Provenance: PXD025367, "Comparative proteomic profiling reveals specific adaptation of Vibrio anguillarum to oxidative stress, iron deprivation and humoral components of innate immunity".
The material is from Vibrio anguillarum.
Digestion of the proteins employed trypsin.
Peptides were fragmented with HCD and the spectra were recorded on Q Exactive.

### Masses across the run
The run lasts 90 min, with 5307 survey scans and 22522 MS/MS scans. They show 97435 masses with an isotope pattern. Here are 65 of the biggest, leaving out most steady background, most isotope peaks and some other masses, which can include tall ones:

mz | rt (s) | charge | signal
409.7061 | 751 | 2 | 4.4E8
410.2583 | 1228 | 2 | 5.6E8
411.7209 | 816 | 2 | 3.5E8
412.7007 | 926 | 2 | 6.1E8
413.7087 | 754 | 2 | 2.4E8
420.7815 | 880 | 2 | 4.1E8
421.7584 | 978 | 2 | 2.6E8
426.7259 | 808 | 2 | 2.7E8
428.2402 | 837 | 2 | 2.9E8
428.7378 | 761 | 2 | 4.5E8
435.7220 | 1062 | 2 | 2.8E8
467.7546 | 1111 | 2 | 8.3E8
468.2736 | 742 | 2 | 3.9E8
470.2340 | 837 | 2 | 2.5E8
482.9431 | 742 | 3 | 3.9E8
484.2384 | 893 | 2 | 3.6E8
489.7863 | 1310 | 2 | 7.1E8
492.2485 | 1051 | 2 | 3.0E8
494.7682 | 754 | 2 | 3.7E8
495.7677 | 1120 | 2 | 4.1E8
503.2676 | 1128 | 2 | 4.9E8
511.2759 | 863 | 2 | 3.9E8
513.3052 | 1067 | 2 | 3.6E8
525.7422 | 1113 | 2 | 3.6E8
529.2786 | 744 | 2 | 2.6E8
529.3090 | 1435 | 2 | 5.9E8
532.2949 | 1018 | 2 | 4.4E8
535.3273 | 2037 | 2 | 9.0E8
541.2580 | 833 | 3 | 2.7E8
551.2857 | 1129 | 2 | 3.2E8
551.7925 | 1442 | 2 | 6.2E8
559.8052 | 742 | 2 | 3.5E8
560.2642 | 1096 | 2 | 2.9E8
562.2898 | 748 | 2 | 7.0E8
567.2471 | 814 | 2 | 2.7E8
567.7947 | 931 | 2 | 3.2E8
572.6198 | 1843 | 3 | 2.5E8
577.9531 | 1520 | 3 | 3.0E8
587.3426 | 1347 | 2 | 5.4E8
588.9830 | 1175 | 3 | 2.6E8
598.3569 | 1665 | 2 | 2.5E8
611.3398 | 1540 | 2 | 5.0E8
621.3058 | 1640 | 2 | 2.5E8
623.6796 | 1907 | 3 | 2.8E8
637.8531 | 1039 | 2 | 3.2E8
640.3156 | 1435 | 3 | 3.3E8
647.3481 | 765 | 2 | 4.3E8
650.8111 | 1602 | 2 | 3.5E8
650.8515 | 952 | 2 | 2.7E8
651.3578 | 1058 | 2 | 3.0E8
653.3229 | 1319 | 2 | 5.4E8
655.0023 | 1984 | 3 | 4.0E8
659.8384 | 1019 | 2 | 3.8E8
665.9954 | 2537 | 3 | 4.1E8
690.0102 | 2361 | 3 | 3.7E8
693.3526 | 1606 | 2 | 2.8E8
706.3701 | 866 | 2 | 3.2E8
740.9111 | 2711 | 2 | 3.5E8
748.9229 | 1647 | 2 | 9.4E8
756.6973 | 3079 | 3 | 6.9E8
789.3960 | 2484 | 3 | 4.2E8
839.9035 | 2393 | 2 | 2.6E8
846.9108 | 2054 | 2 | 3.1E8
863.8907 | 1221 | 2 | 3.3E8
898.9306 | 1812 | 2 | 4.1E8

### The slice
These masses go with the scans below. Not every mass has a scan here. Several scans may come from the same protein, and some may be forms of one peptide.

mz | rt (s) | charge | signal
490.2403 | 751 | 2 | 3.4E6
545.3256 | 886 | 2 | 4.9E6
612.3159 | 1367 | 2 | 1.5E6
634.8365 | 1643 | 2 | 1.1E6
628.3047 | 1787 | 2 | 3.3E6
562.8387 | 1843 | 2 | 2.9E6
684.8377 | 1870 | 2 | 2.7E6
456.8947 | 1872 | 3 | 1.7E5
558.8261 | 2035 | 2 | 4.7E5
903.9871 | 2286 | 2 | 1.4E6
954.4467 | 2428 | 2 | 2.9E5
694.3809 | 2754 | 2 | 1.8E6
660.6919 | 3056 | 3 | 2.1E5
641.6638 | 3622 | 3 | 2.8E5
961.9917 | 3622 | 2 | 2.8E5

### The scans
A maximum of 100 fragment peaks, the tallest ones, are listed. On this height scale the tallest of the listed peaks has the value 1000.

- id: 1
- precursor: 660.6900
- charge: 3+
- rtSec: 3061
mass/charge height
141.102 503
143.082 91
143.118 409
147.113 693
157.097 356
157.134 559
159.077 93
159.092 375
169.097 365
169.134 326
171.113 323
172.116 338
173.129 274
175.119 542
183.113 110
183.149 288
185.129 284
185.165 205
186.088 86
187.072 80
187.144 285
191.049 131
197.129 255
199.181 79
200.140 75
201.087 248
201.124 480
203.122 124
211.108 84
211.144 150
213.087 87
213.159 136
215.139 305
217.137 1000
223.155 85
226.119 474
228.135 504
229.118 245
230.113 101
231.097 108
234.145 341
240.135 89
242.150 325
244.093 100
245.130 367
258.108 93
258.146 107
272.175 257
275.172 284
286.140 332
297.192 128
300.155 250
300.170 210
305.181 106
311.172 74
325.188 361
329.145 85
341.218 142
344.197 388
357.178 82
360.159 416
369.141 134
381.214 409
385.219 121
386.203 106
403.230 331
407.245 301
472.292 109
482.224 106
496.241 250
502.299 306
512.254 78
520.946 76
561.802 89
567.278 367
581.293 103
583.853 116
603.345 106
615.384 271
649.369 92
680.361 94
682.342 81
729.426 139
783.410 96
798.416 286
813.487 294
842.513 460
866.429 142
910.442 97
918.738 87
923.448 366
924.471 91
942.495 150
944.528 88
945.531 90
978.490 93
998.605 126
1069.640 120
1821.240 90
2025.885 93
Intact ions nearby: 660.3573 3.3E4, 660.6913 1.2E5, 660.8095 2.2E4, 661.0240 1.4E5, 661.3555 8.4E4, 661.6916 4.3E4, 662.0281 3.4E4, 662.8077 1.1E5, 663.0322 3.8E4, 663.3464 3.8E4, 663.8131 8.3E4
Call: MLDIKPFVIGDAIADFSK
Estimated probability: 99%
From: isochorismatase (angB, Q9F5N8)
Peak annotations: 147.113 = y1; 217.137 = a2; 234.145 = y2; 244.093 = internal GDA; 245.130 = b2; 286.140 = internal IGD; 300.155 = internal DAI; 344.197 = internal PFV; 357.178 = internal IGDA; 360.159 = b3; 381.214 = y3; 472.292 = internal KPFV; 496.241 = y4; 567.278 = y5; 680.361 = y6; 866.429 = y8; 923.448 = y9; 944.528 = b8; 945.531 = b8 isotope

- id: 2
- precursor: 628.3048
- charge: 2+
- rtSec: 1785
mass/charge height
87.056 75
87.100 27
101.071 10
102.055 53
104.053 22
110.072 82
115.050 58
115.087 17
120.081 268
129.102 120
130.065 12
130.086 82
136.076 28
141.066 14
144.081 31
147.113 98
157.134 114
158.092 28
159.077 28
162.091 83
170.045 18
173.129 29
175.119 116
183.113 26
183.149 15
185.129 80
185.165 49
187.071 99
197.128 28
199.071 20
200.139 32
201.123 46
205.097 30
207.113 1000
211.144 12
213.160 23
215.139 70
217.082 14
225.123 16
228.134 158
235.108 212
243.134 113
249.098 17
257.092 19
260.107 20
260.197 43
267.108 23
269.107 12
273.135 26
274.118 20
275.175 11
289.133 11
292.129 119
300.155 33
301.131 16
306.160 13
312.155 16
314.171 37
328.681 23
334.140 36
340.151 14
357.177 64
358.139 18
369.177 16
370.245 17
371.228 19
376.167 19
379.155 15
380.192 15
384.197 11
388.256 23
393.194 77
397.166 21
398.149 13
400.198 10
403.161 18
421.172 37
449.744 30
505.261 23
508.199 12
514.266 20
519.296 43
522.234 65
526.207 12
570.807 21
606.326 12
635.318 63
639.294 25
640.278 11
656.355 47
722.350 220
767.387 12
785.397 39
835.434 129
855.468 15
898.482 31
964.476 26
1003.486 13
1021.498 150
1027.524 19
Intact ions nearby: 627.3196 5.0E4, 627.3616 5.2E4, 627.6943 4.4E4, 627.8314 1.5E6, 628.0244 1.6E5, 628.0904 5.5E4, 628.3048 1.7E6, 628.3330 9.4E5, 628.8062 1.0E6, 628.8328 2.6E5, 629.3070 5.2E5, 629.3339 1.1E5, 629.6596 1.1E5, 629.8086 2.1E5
Call: SFGELSLESMR
Estimated probability: 99%
From: isochorismatase (angB, Q9F5N8)
Peak annotations: 102.055 = immonium E; 104.053 = immonium M; 120.081 = immonium F; 158.092 = y1-NH3; 159.077 = internal GE-CO; 173.129 = internal LS-CO; 175.119 = y1; 183.113 = internal LS-H2O; 187.071 = internal GE; 199.071 = internal ES-H2O; 201.123 = internal LS; 205.097 = internal FG; 207.113 = a2; 215.139 = internal EL-CO; 217.082 = internal ES; 225.123 = internal EL-H2O; 235.108 = b2; 243.134 = internal EL; 274.118 = b3-H2O; 289.133 = y2-NH3; 292.129 = b3; 300.155 = internal GEL; 306.160 = y2; 334.140 = internal FGE; 376.167 = y3-NH3; 393.194 = y3; 403.161 = b4-H2O; 421.172 = b4; 522.234 = y4; 635.318 = y5; 722.350 = y6; 835.434 = y7; 964.476 = y8; 1003.486 = y9-H2O; 1021.498 = y9

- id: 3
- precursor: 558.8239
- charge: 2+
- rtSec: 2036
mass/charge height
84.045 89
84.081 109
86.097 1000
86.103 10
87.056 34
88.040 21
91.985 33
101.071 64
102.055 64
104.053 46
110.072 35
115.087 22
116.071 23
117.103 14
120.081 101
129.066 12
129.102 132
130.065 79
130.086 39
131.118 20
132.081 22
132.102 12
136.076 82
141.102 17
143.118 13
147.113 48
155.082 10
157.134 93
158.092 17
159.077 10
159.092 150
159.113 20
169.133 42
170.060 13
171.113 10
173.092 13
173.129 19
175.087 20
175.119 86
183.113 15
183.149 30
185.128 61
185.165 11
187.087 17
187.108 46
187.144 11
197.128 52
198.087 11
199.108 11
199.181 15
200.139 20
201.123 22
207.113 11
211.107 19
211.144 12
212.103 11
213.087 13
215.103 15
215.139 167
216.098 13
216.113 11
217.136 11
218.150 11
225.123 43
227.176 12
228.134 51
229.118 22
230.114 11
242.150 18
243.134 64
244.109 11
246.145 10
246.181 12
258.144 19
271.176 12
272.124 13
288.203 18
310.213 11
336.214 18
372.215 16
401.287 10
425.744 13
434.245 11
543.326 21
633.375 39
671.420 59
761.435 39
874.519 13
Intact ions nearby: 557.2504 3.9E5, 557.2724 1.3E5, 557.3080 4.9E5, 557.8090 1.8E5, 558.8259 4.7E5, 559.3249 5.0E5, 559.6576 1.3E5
Call: ELIQTMLLR
Estimated probability: 90%
From: Ribonuclease R (rnr, A0A289GD70)
Peak annotations: 84.045 = immonium E-H2O; 86.097 = immonium L/I; 101.071 = immonium Q; 102.055 = a1; 104.053 = immonium M; 158.092 = y1-NH3; 175.119 = y1; 199.181 = internal LI-CO; 212.103 = internal QT-H2O; 215.139 = a2; 225.123 = b2-H2O; 227.176 = internal LI; 230.114 = internal QT; 242.150 = internal IQ; 243.134 = b2; 271.176 = y2-NH3; 288.203 = y2; 372.215 = y6-H2O 2+; 401.287 = y3; 633.375 = y5; 761.435 = y6; 874.519 = y7

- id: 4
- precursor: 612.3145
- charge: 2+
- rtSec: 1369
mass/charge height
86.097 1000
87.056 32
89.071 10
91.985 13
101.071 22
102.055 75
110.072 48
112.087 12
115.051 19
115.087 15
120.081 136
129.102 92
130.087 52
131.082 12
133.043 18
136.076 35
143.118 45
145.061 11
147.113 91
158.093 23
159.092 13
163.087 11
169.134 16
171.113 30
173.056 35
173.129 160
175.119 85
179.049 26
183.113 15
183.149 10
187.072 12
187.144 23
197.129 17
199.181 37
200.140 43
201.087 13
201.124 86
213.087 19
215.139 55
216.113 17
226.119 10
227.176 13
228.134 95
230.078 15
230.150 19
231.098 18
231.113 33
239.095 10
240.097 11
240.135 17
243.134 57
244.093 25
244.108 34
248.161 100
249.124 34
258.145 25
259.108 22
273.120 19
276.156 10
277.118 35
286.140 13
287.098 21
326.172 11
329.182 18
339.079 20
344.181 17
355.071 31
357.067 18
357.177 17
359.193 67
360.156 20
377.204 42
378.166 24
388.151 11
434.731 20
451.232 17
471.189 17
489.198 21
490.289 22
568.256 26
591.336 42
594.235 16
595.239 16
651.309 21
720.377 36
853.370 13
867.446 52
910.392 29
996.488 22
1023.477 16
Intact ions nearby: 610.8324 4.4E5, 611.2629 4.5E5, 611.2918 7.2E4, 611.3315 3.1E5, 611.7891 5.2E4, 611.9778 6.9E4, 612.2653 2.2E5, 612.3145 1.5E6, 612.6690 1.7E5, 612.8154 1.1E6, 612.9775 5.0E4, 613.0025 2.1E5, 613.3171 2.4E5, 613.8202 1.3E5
Call: GGIEFETIETK
Estimated probability: 99%
From: Ribonuclease R (rnr, A0A289GD70)
Peak annotations: 86.097 = immonium L/I; 87.056 = a2; 102.055 = immonium E; 115.051 = b2; 120.081 = immonium F; 129.102 = y1-H2O; 130.087 = y1-NH3; 143.118 = internal GI-CO; 147.113 = y1; 171.113 = internal GI; 187.144 = internal TI-CO; 197.129 = internal TI-H2O; 200.140 = a3; 213.087 = internal ET-H2O; 215.139 = internal TI; 228.134 = b3; 230.150 = y2-H2O; 231.098 = internal ET; 243.134 = internal IE; 248.161 = y2; 249.124 = internal EF-CO; 259.108 = internal EF-H2O; 277.118 = internal EF; 326.172 = internal ETI-H2O; 329.182 = a4; 344.181 = internal ETI; 357.177 = b4; 359.193 = y3-H2O; 360.156 = internal FET-H2O; 377.204 = y3; 378.166 = internal FET; 490.289 = y4; 591.336 = y5; 720.377 = y6; 867.446 = y7; 996.488 = y8

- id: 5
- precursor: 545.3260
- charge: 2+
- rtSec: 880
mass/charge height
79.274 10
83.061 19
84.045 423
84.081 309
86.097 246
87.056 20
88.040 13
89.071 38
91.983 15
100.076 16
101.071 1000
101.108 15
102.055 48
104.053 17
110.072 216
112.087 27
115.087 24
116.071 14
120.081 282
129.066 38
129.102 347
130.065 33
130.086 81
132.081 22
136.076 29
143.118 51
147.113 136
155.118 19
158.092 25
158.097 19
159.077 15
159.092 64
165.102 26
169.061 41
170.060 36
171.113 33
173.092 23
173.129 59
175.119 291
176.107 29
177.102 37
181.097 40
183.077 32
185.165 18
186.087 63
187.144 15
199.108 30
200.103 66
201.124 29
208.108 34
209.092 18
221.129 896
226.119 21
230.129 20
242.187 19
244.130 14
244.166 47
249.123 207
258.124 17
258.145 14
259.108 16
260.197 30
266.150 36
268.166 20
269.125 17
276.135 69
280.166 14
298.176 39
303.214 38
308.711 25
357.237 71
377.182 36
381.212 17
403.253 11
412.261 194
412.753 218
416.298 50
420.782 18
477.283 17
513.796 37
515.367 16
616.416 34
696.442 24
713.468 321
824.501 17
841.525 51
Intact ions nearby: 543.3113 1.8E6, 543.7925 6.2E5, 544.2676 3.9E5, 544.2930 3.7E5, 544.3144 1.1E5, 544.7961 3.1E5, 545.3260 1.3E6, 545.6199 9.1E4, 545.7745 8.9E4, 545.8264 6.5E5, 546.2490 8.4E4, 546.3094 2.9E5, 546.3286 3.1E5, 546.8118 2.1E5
Call: TFQPTVLKR
Estimated probability: 99%
From: Large ribosomal subunit protein bL34 (rpmH, A0A191W7H9)
Peak annotations: 84.045 = immonium Q-NH3; 84.081 = immonium K-NH3; 86.097 = immonium L/I; 101.071 = immonium Q; 101.108 = immonium K; 112.087 = immonium R-NH3; 120.081 = immonium F; 158.092 = y1-NH3; 171.113 = internal PT-CO; 173.129 = internal TV-CO; 175.119 = y1; 181.097 = internal PT-H2O; 199.108 = internal PT; 201.124 = internal TV; 221.129 = a2; 226.119 = internal QP; 242.187 = internal LK; 249.123 = b2; 276.135 = internal FQ; 280.166 = internal PTV-H2O; 298.176 = internal PTV; 303.214 = y2; 308.711 = y5 2+; 357.237 = y6 2+; 377.182 = b3; 412.261 = y7-H2O 2+; 412.753 = y7-NH3 2+; 416.298 = y3; 515.367 = y4; 616.416 = y5; 696.442 = y6-NH3; 713.468 = y6; 824.501 = y7-NH3; 841.525 = y7

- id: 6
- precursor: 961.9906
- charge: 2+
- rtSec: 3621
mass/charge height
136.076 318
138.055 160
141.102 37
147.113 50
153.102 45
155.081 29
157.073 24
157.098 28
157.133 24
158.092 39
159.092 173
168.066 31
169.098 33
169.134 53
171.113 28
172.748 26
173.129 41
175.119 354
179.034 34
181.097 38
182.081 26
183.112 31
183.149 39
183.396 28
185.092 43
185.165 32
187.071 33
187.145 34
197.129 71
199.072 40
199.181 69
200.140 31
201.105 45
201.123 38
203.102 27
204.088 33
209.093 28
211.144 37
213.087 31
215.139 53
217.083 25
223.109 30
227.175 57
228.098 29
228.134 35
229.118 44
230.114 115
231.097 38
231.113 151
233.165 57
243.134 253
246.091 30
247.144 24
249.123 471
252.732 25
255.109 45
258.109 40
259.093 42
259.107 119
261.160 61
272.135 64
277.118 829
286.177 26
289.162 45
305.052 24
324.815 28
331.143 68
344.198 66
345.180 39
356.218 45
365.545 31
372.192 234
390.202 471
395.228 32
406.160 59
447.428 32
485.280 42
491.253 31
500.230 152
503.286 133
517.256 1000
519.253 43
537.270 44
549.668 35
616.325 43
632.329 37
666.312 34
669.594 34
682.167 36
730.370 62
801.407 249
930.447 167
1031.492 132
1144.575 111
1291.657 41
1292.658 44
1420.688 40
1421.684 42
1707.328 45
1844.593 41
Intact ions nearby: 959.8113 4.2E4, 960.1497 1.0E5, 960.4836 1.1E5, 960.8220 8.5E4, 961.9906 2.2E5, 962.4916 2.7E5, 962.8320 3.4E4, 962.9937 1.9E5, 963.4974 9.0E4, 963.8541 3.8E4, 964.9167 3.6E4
Call: EFILEFLTEANVPMNR
Estimated probability: 99%
From: Ribonuclease R (rnr, A0A289GD70)
Peak annotations: 158.092 = y1-NH3; 169.134 = internal VP-CO; 175.119 = y1; 187.145 = internal LT-CO; 197.129 = internal VP; 199.181 = internal IL-CO; 203.102 = internal TE-CO; 213.087 = internal TE-H2O; 215.139 = internal LT; 227.175 = internal IL; 231.097 = internal TE; 233.165 = internal FI-CO; 243.134 = internal LE; 246.091 = internal MN; 249.123 = a2; 259.107 = b2-H2O; 261.160 = internal FI; 272.135 = y2-NH3; 277.118 = b2; 289.162 = y2; 356.218 = internal ILE; 372.192 = b3-H2O; 390.202 = b3; 485.280 = b4-H2O; 491.253 = internal EFLT; 500.230 = y4-NH3; 503.286 = b4; 517.256 = y4; 616.325 = y5; 632.329 = b5; 730.370 = y6; 801.407 = y7; 930.447 = y8; 1031.492 = y9; 1144.575 = y10; 1291.657 = y11; 1292.658 = y11 isotope; 1420.688 = y12; 1421.684 = y12 isotope

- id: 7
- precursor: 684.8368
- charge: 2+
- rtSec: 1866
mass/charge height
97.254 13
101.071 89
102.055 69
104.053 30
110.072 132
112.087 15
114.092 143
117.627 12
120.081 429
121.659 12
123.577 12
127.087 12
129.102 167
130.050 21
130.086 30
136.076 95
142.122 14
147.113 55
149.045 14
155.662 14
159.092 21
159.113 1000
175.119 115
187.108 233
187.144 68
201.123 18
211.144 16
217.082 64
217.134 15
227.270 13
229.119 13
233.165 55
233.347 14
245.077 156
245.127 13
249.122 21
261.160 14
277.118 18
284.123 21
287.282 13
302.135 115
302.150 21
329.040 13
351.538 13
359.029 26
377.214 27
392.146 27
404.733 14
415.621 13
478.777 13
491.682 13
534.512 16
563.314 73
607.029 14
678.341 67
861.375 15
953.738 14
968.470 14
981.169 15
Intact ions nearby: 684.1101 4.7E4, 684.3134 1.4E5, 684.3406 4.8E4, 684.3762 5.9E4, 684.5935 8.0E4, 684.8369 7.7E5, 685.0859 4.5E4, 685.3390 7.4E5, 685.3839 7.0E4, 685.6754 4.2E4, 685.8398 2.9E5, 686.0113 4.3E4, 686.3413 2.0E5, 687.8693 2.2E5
Call: SVDEFIDSVTTR
Estimated probability: 98%
From: isochorismatase (angB, Q9F5N8)
Peak annotations: 102.055 = immonium E; 112.087 = immonium R-NH3; 120.081 = immonium F; 159.113 = a2; 175.119 = y1; 187.108 = b2; 201.123 = internal VT; 217.082 = internal DE-CO; 229.119 = internal ID; 233.165 = internal FI-CO; 245.077 = internal DE; 249.122 = internal EF-CO; 261.160 = internal FI; 277.118 = internal EF; 284.123 = b3-H2O; 302.135 = b3; 377.214 = y3; 392.146 = internal DEF; 563.314 = y5; 678.341 = y6

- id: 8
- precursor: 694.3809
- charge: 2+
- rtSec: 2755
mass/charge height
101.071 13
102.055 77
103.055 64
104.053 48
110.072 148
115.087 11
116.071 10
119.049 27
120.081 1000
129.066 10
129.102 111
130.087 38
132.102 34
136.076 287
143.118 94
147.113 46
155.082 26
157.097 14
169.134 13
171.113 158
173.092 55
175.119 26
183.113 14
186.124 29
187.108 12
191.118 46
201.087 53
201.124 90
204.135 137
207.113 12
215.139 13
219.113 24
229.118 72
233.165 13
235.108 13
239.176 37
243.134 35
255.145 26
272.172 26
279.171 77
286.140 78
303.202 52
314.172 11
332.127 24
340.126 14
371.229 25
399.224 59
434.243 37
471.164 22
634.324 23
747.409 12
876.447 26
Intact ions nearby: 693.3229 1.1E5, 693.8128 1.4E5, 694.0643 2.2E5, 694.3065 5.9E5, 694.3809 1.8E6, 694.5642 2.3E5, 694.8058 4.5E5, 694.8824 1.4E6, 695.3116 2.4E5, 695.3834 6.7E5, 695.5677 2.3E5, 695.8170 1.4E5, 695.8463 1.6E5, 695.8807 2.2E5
Call: IGIDIELAEMVGK
Estimated probability: 99%
From: isochorismatase (angB, Q9F5N8)
Peak annotations: 102.055 = immonium E; 104.053 = immonium M; 129.102 = y1-H2O; 130.087 = y1-NH3; 143.118 = a2; 147.113 = y1; 171.113 = b2; 186.124 = y2-H2O; 187.108 = y2-NH3; 204.135 = y2; 286.140 = internal GID; 303.202 = y3; 314.172 = internal ELA; 332.127 = internal AEM; 371.229 = a4; 399.224 = b4; 434.243 = y4; 634.324 = y6; 747.409 = y7; 876.447 = y8

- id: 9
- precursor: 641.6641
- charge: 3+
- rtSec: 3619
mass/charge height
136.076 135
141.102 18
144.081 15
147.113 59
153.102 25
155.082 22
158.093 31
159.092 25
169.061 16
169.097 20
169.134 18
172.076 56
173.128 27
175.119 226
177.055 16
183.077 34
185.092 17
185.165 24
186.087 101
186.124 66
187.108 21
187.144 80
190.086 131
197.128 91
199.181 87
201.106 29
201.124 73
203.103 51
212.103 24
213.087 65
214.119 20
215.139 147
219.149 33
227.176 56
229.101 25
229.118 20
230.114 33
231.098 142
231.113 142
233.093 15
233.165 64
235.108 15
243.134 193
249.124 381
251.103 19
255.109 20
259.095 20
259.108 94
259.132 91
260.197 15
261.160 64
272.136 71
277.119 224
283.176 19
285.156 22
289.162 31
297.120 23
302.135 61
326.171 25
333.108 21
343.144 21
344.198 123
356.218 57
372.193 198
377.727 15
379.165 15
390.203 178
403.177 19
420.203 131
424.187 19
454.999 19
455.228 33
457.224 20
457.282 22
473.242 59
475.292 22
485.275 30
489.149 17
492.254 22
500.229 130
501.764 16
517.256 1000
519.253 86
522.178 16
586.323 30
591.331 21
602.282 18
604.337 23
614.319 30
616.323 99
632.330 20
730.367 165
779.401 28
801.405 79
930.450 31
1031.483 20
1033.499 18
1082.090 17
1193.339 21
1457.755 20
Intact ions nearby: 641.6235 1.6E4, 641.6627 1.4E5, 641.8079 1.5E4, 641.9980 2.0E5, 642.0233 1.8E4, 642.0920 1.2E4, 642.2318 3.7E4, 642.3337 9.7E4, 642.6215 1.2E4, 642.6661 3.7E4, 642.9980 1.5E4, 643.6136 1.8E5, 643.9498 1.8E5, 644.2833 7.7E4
Same neutral mass as scan 6, at another charge and at about the same time. Recurring here: that scan's b5, y1, y2, y4, y5, y6, y7 and y8.
Call: EFILEFLTEANVPMNR
Estimated probability: 99%
From: Ribonuclease R (rnr, A0A289GD70)
Peak annotations: 158.093 = y1-NH3; 169.134 = internal VP-CO; 175.119 = y1; 186.087 = internal AN; 186.124 = internal NV-CO; 187.144 = internal LT-CO; 197.128 = internal VP; 199.181 = internal IL-CO; 201.106 = internal PM-CO; 203.103 = internal TE-CO; 213.087 = internal TE-H2O; 214.119 = internal NV; 215.139 = internal LT; 227.176 = internal IL; 229.101 = internal PM; 231.098 = internal TE; 233.165 = internal FI-CO; 243.134 = internal LE; 249.124 = a2; 259.108 = b2-H2O; 259.132 = y4 2+; 261.160 = internal FI; 272.136 = y2-NH3; 277.119 = b2; 285.156 = internal ANV; 289.162 = y2; 302.135 = internal TEA; 343.144 = internal PMN; 356.218 = internal ILE; 372.193 = b3-H2O; 390.203 = b3; 403.177 = y3-NH3; 420.203 = y3; 485.275 = b4-H2O; 500.229 = y4-NH3; 517.256 = y4; 604.337 = a5; 614.319 = b5-H2O; 616.323 = y5; 632.330 = b5; 730.367 = y6; 779.401 = b6; 801.405 = y7; 930.450 = y8

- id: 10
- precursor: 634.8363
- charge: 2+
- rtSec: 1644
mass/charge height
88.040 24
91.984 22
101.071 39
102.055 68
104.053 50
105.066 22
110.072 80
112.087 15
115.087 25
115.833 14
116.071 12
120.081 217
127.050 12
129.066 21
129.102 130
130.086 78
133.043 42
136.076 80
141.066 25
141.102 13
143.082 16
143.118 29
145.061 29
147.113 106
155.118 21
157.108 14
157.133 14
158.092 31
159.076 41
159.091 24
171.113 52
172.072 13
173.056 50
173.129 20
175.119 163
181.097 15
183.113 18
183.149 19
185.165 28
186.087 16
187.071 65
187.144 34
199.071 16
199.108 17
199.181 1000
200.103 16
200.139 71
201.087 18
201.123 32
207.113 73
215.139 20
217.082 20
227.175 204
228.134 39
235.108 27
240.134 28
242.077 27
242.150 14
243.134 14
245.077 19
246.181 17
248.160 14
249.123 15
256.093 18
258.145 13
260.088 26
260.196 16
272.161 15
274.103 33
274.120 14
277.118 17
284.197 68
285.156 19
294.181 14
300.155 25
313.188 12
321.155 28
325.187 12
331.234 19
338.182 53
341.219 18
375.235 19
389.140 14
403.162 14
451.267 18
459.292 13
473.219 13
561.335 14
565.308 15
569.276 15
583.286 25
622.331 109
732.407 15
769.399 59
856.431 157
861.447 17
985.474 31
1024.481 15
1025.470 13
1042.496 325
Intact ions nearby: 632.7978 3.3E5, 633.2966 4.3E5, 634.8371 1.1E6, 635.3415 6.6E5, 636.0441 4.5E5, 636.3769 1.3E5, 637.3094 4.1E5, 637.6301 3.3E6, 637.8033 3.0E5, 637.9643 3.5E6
Call: LIGESFGNIYR
Estimated probability: 99%
From: Ribonuclease R (rnr, A0A289GD70)
Peak annotations: 102.055 = immonium E; 112.087 = immonium R-NH3; 120.081 = immonium F; 136.076 = immonium Y; 143.118 = internal IG-CO; 157.108 = y1-H2O; 158.092 = y1-NH3; 159.076 = internal GE-CO; 171.113 = internal IG; 172.072 = internal GN; 175.119 = y1; 187.071 = internal GE; 199.071 = internal ES-H2O; 199.181 = a2; 200.139 = internal NI-CO; 207.113 = internal SF-CO; 217.082 = internal ES; 227.175 = b2; 228.134 = internal NI; 235.108 = internal SF; 256.093 = internal GES-H2O; 274.103 = internal GES; 284.197 = b3; 285.156 = internal GNI; 300.155 = internal IGE; 321.155 = y2-NH3; 338.182 = y2; 451.267 = y3; 565.308 = y4; 622.331 = y5; 769.399 = y6; 856.431 = y7; 985.474 = y8; 1024.481 = y9-H2O; 1025.470 = y9-NH3; 1042.496 = y9
Likely interfering peptide: DGSFEC(cam)IQAIK (2+), giving 147.113 = y1; 173.056 = b2; 260.088 = b3; 260.196 = y2; 331.234 = y3; 459.292 = y4; 732.407 = y6; 861.447 = y7

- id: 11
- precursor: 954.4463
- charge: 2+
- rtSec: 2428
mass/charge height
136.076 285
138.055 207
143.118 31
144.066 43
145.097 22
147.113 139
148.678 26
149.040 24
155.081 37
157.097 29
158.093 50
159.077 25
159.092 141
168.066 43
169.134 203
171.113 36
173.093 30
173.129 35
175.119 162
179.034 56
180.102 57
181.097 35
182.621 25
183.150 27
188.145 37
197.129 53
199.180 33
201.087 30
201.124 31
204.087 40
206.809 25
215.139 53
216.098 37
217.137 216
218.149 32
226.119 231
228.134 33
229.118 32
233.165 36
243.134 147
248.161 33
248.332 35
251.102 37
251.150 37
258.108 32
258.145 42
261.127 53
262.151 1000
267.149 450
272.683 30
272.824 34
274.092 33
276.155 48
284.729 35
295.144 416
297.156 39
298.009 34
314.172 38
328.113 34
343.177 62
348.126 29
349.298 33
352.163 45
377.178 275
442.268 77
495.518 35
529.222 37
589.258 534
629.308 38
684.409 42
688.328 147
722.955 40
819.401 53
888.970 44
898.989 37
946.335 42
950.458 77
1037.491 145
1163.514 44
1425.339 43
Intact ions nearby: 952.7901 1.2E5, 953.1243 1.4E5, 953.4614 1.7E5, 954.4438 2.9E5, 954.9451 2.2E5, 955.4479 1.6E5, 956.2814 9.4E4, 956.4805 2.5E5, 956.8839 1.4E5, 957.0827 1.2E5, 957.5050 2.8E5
Call: FFLENGYSYVVPDDSR
Estimated probability: 99%
From: Ribonuclease R (rnr, A0A289GD70)
Peak annotations: 136.076 = immonium Y; 158.093 = y1-NH3; 169.134 = internal VP-CO; 175.119 = y1; 197.129 = internal VP; 215.139 = internal LE-CO; 243.134 = internal LE; 251.102 = internal YS; 262.151 = y2; 267.149 = a2; 295.144 = b2; 328.113 = internal PDD; 377.178 = y3; 589.258 = y5; 688.328 = y6; 950.458 = y8; 1037.491 = y9

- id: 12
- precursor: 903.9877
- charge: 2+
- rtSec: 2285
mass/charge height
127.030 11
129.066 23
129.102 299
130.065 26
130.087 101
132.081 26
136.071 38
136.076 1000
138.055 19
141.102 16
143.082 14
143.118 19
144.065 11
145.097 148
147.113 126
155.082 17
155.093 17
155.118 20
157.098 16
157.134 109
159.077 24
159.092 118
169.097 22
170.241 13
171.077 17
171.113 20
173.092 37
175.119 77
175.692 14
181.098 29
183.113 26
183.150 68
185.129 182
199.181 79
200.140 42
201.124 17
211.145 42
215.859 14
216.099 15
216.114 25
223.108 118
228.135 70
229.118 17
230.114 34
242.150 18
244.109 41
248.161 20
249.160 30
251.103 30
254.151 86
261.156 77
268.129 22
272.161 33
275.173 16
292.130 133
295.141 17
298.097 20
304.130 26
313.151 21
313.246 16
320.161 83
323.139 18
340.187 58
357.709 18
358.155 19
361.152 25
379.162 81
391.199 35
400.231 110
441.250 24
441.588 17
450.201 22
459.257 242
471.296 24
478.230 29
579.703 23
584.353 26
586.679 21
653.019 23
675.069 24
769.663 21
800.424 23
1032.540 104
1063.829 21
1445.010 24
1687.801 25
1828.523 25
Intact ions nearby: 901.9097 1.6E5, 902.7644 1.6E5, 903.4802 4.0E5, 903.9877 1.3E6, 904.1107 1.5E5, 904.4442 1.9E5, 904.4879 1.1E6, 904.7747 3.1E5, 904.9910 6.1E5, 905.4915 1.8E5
Call: IASYQVLPLESFPTNK
Estimated probability: 65%
Other contenders: anything else (confidence 35%)
From: isochorismatase (angB, Q9F5N8), if the peptide is right
Peak annotations: 129.102 = y1-H2O; 130.087 = y1-NH3; 136.076 = immonium Y; 147.113 = y1; 157.134 = a2; 159.077 = internal AS; 183.150 = internal LP-CO; 185.129 = b2; 200.140 = internal QV-CO; 211.145 = internal LP; 216.099 = internal TN; 223.108 = internal SY-CO; 228.135 = internal QV; 251.103 = internal SY; 254.151 = b3-H2O; 261.156 = y2; 272.161 = b3; 292.130 = internal YQ; 295.141 = internal PTN-H2O; 313.151 = internal PTN; 340.187 = internal PLE; 361.152 = internal SYQ-H2O; 379.162 = internal SYQ; 391.199 = internal YQV; 441.250 = y4-H2O; 450.201 = internal ASYQ; 459.257 = y4; 478.230 = internal SYQV; 1032.540 = y9

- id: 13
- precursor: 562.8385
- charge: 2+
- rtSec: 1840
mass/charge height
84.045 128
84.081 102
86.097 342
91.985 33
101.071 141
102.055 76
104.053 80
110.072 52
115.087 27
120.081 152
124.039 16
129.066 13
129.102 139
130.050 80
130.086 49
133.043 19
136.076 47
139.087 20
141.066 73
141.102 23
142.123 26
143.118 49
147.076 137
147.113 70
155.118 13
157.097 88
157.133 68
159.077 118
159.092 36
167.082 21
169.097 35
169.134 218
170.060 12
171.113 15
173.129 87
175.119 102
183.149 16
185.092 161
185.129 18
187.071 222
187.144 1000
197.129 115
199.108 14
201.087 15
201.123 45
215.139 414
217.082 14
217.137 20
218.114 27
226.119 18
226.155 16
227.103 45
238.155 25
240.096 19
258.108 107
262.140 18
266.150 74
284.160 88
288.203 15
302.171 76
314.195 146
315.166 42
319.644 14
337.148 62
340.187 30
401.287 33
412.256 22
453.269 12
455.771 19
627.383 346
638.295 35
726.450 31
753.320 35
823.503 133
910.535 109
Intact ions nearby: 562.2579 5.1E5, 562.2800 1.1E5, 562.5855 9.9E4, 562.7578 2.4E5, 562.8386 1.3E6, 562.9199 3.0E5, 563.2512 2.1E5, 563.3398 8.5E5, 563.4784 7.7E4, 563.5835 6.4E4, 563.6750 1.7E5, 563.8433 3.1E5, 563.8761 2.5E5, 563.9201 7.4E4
Call: TLSPVPELLR
Estimated probability: 99%
From: isochorismatase (angB, Q9F5N8)
Peak annotations: 84.045 = immonium E-H2O; 86.097 = immonium L/I; 102.055 = immonium E; 157.097 = internal SP-CO; 167.082 = internal SP-H2O; 173.129 = internal LS-CO; 175.119 = y1; 185.092 = internal SP; 187.144 = a2; 197.129 = b2-H2O; 199.108 = internal PE-CO; 201.123 = internal LS; 215.139 = b2; 227.103 = internal PE; 284.160 = b3-H2O; 288.203 = y2; 302.171 = b3; 314.195 = y5 2+; 340.187 = internal PEL; 401.287 = y3; 412.256 = y7 2+; 453.269 = internal PELL; 455.771 = y8 2+; 627.383 = y5; 726.450 = y6; 823.503 = y7; 910.535 = y8

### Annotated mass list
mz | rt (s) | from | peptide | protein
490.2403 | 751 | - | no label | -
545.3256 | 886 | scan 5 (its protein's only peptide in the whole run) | TFQPTVLKR | rpmH (rests on one peptide)
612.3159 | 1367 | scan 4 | GGIEFETIETK | rnr
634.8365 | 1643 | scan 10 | LIGESFGNIYR | rnr
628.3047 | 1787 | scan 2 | SFGELSLESMR | angB
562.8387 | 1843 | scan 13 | TLSPVPELLR | angB
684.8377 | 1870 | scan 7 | SVDEFIDSVTTR | angB
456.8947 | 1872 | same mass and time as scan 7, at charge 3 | SVDEFIDSVTTR | angB
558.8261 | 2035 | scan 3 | ELIQTMLLR | rnr
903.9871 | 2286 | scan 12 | IASYQVLPLESFPTNK (uncertain) | angB, if the peptide is right
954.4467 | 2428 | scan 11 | FFLENGYSYVVPDDSR | rnr
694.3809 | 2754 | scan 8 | IGIDIELAEMVGK | angB
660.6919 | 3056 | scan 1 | MLDIKPFVIGDAIADFSK | angB
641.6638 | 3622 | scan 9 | EFILEFLTEANVPMNR | rnr
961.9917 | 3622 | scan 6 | EFILEFLTEANVPMNR | rnr

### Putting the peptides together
- Scans 1, 2, 7, 8 and 13: 5 peptides of isochorismatase (angB, Q9F5N8). These scans cover residues 49-58, 163-180, 199-221 and 261-273 of its 287 residues. Scan 12 may belong here too.
- Scans 3, 4, 6, 9, 10 and 11: 5 peptides of Ribonuclease R (rnr, A0A289GD70). These scans cover residues 26-41, 163-178, 432-442, 540-548 and 699-709 of its 815 residues.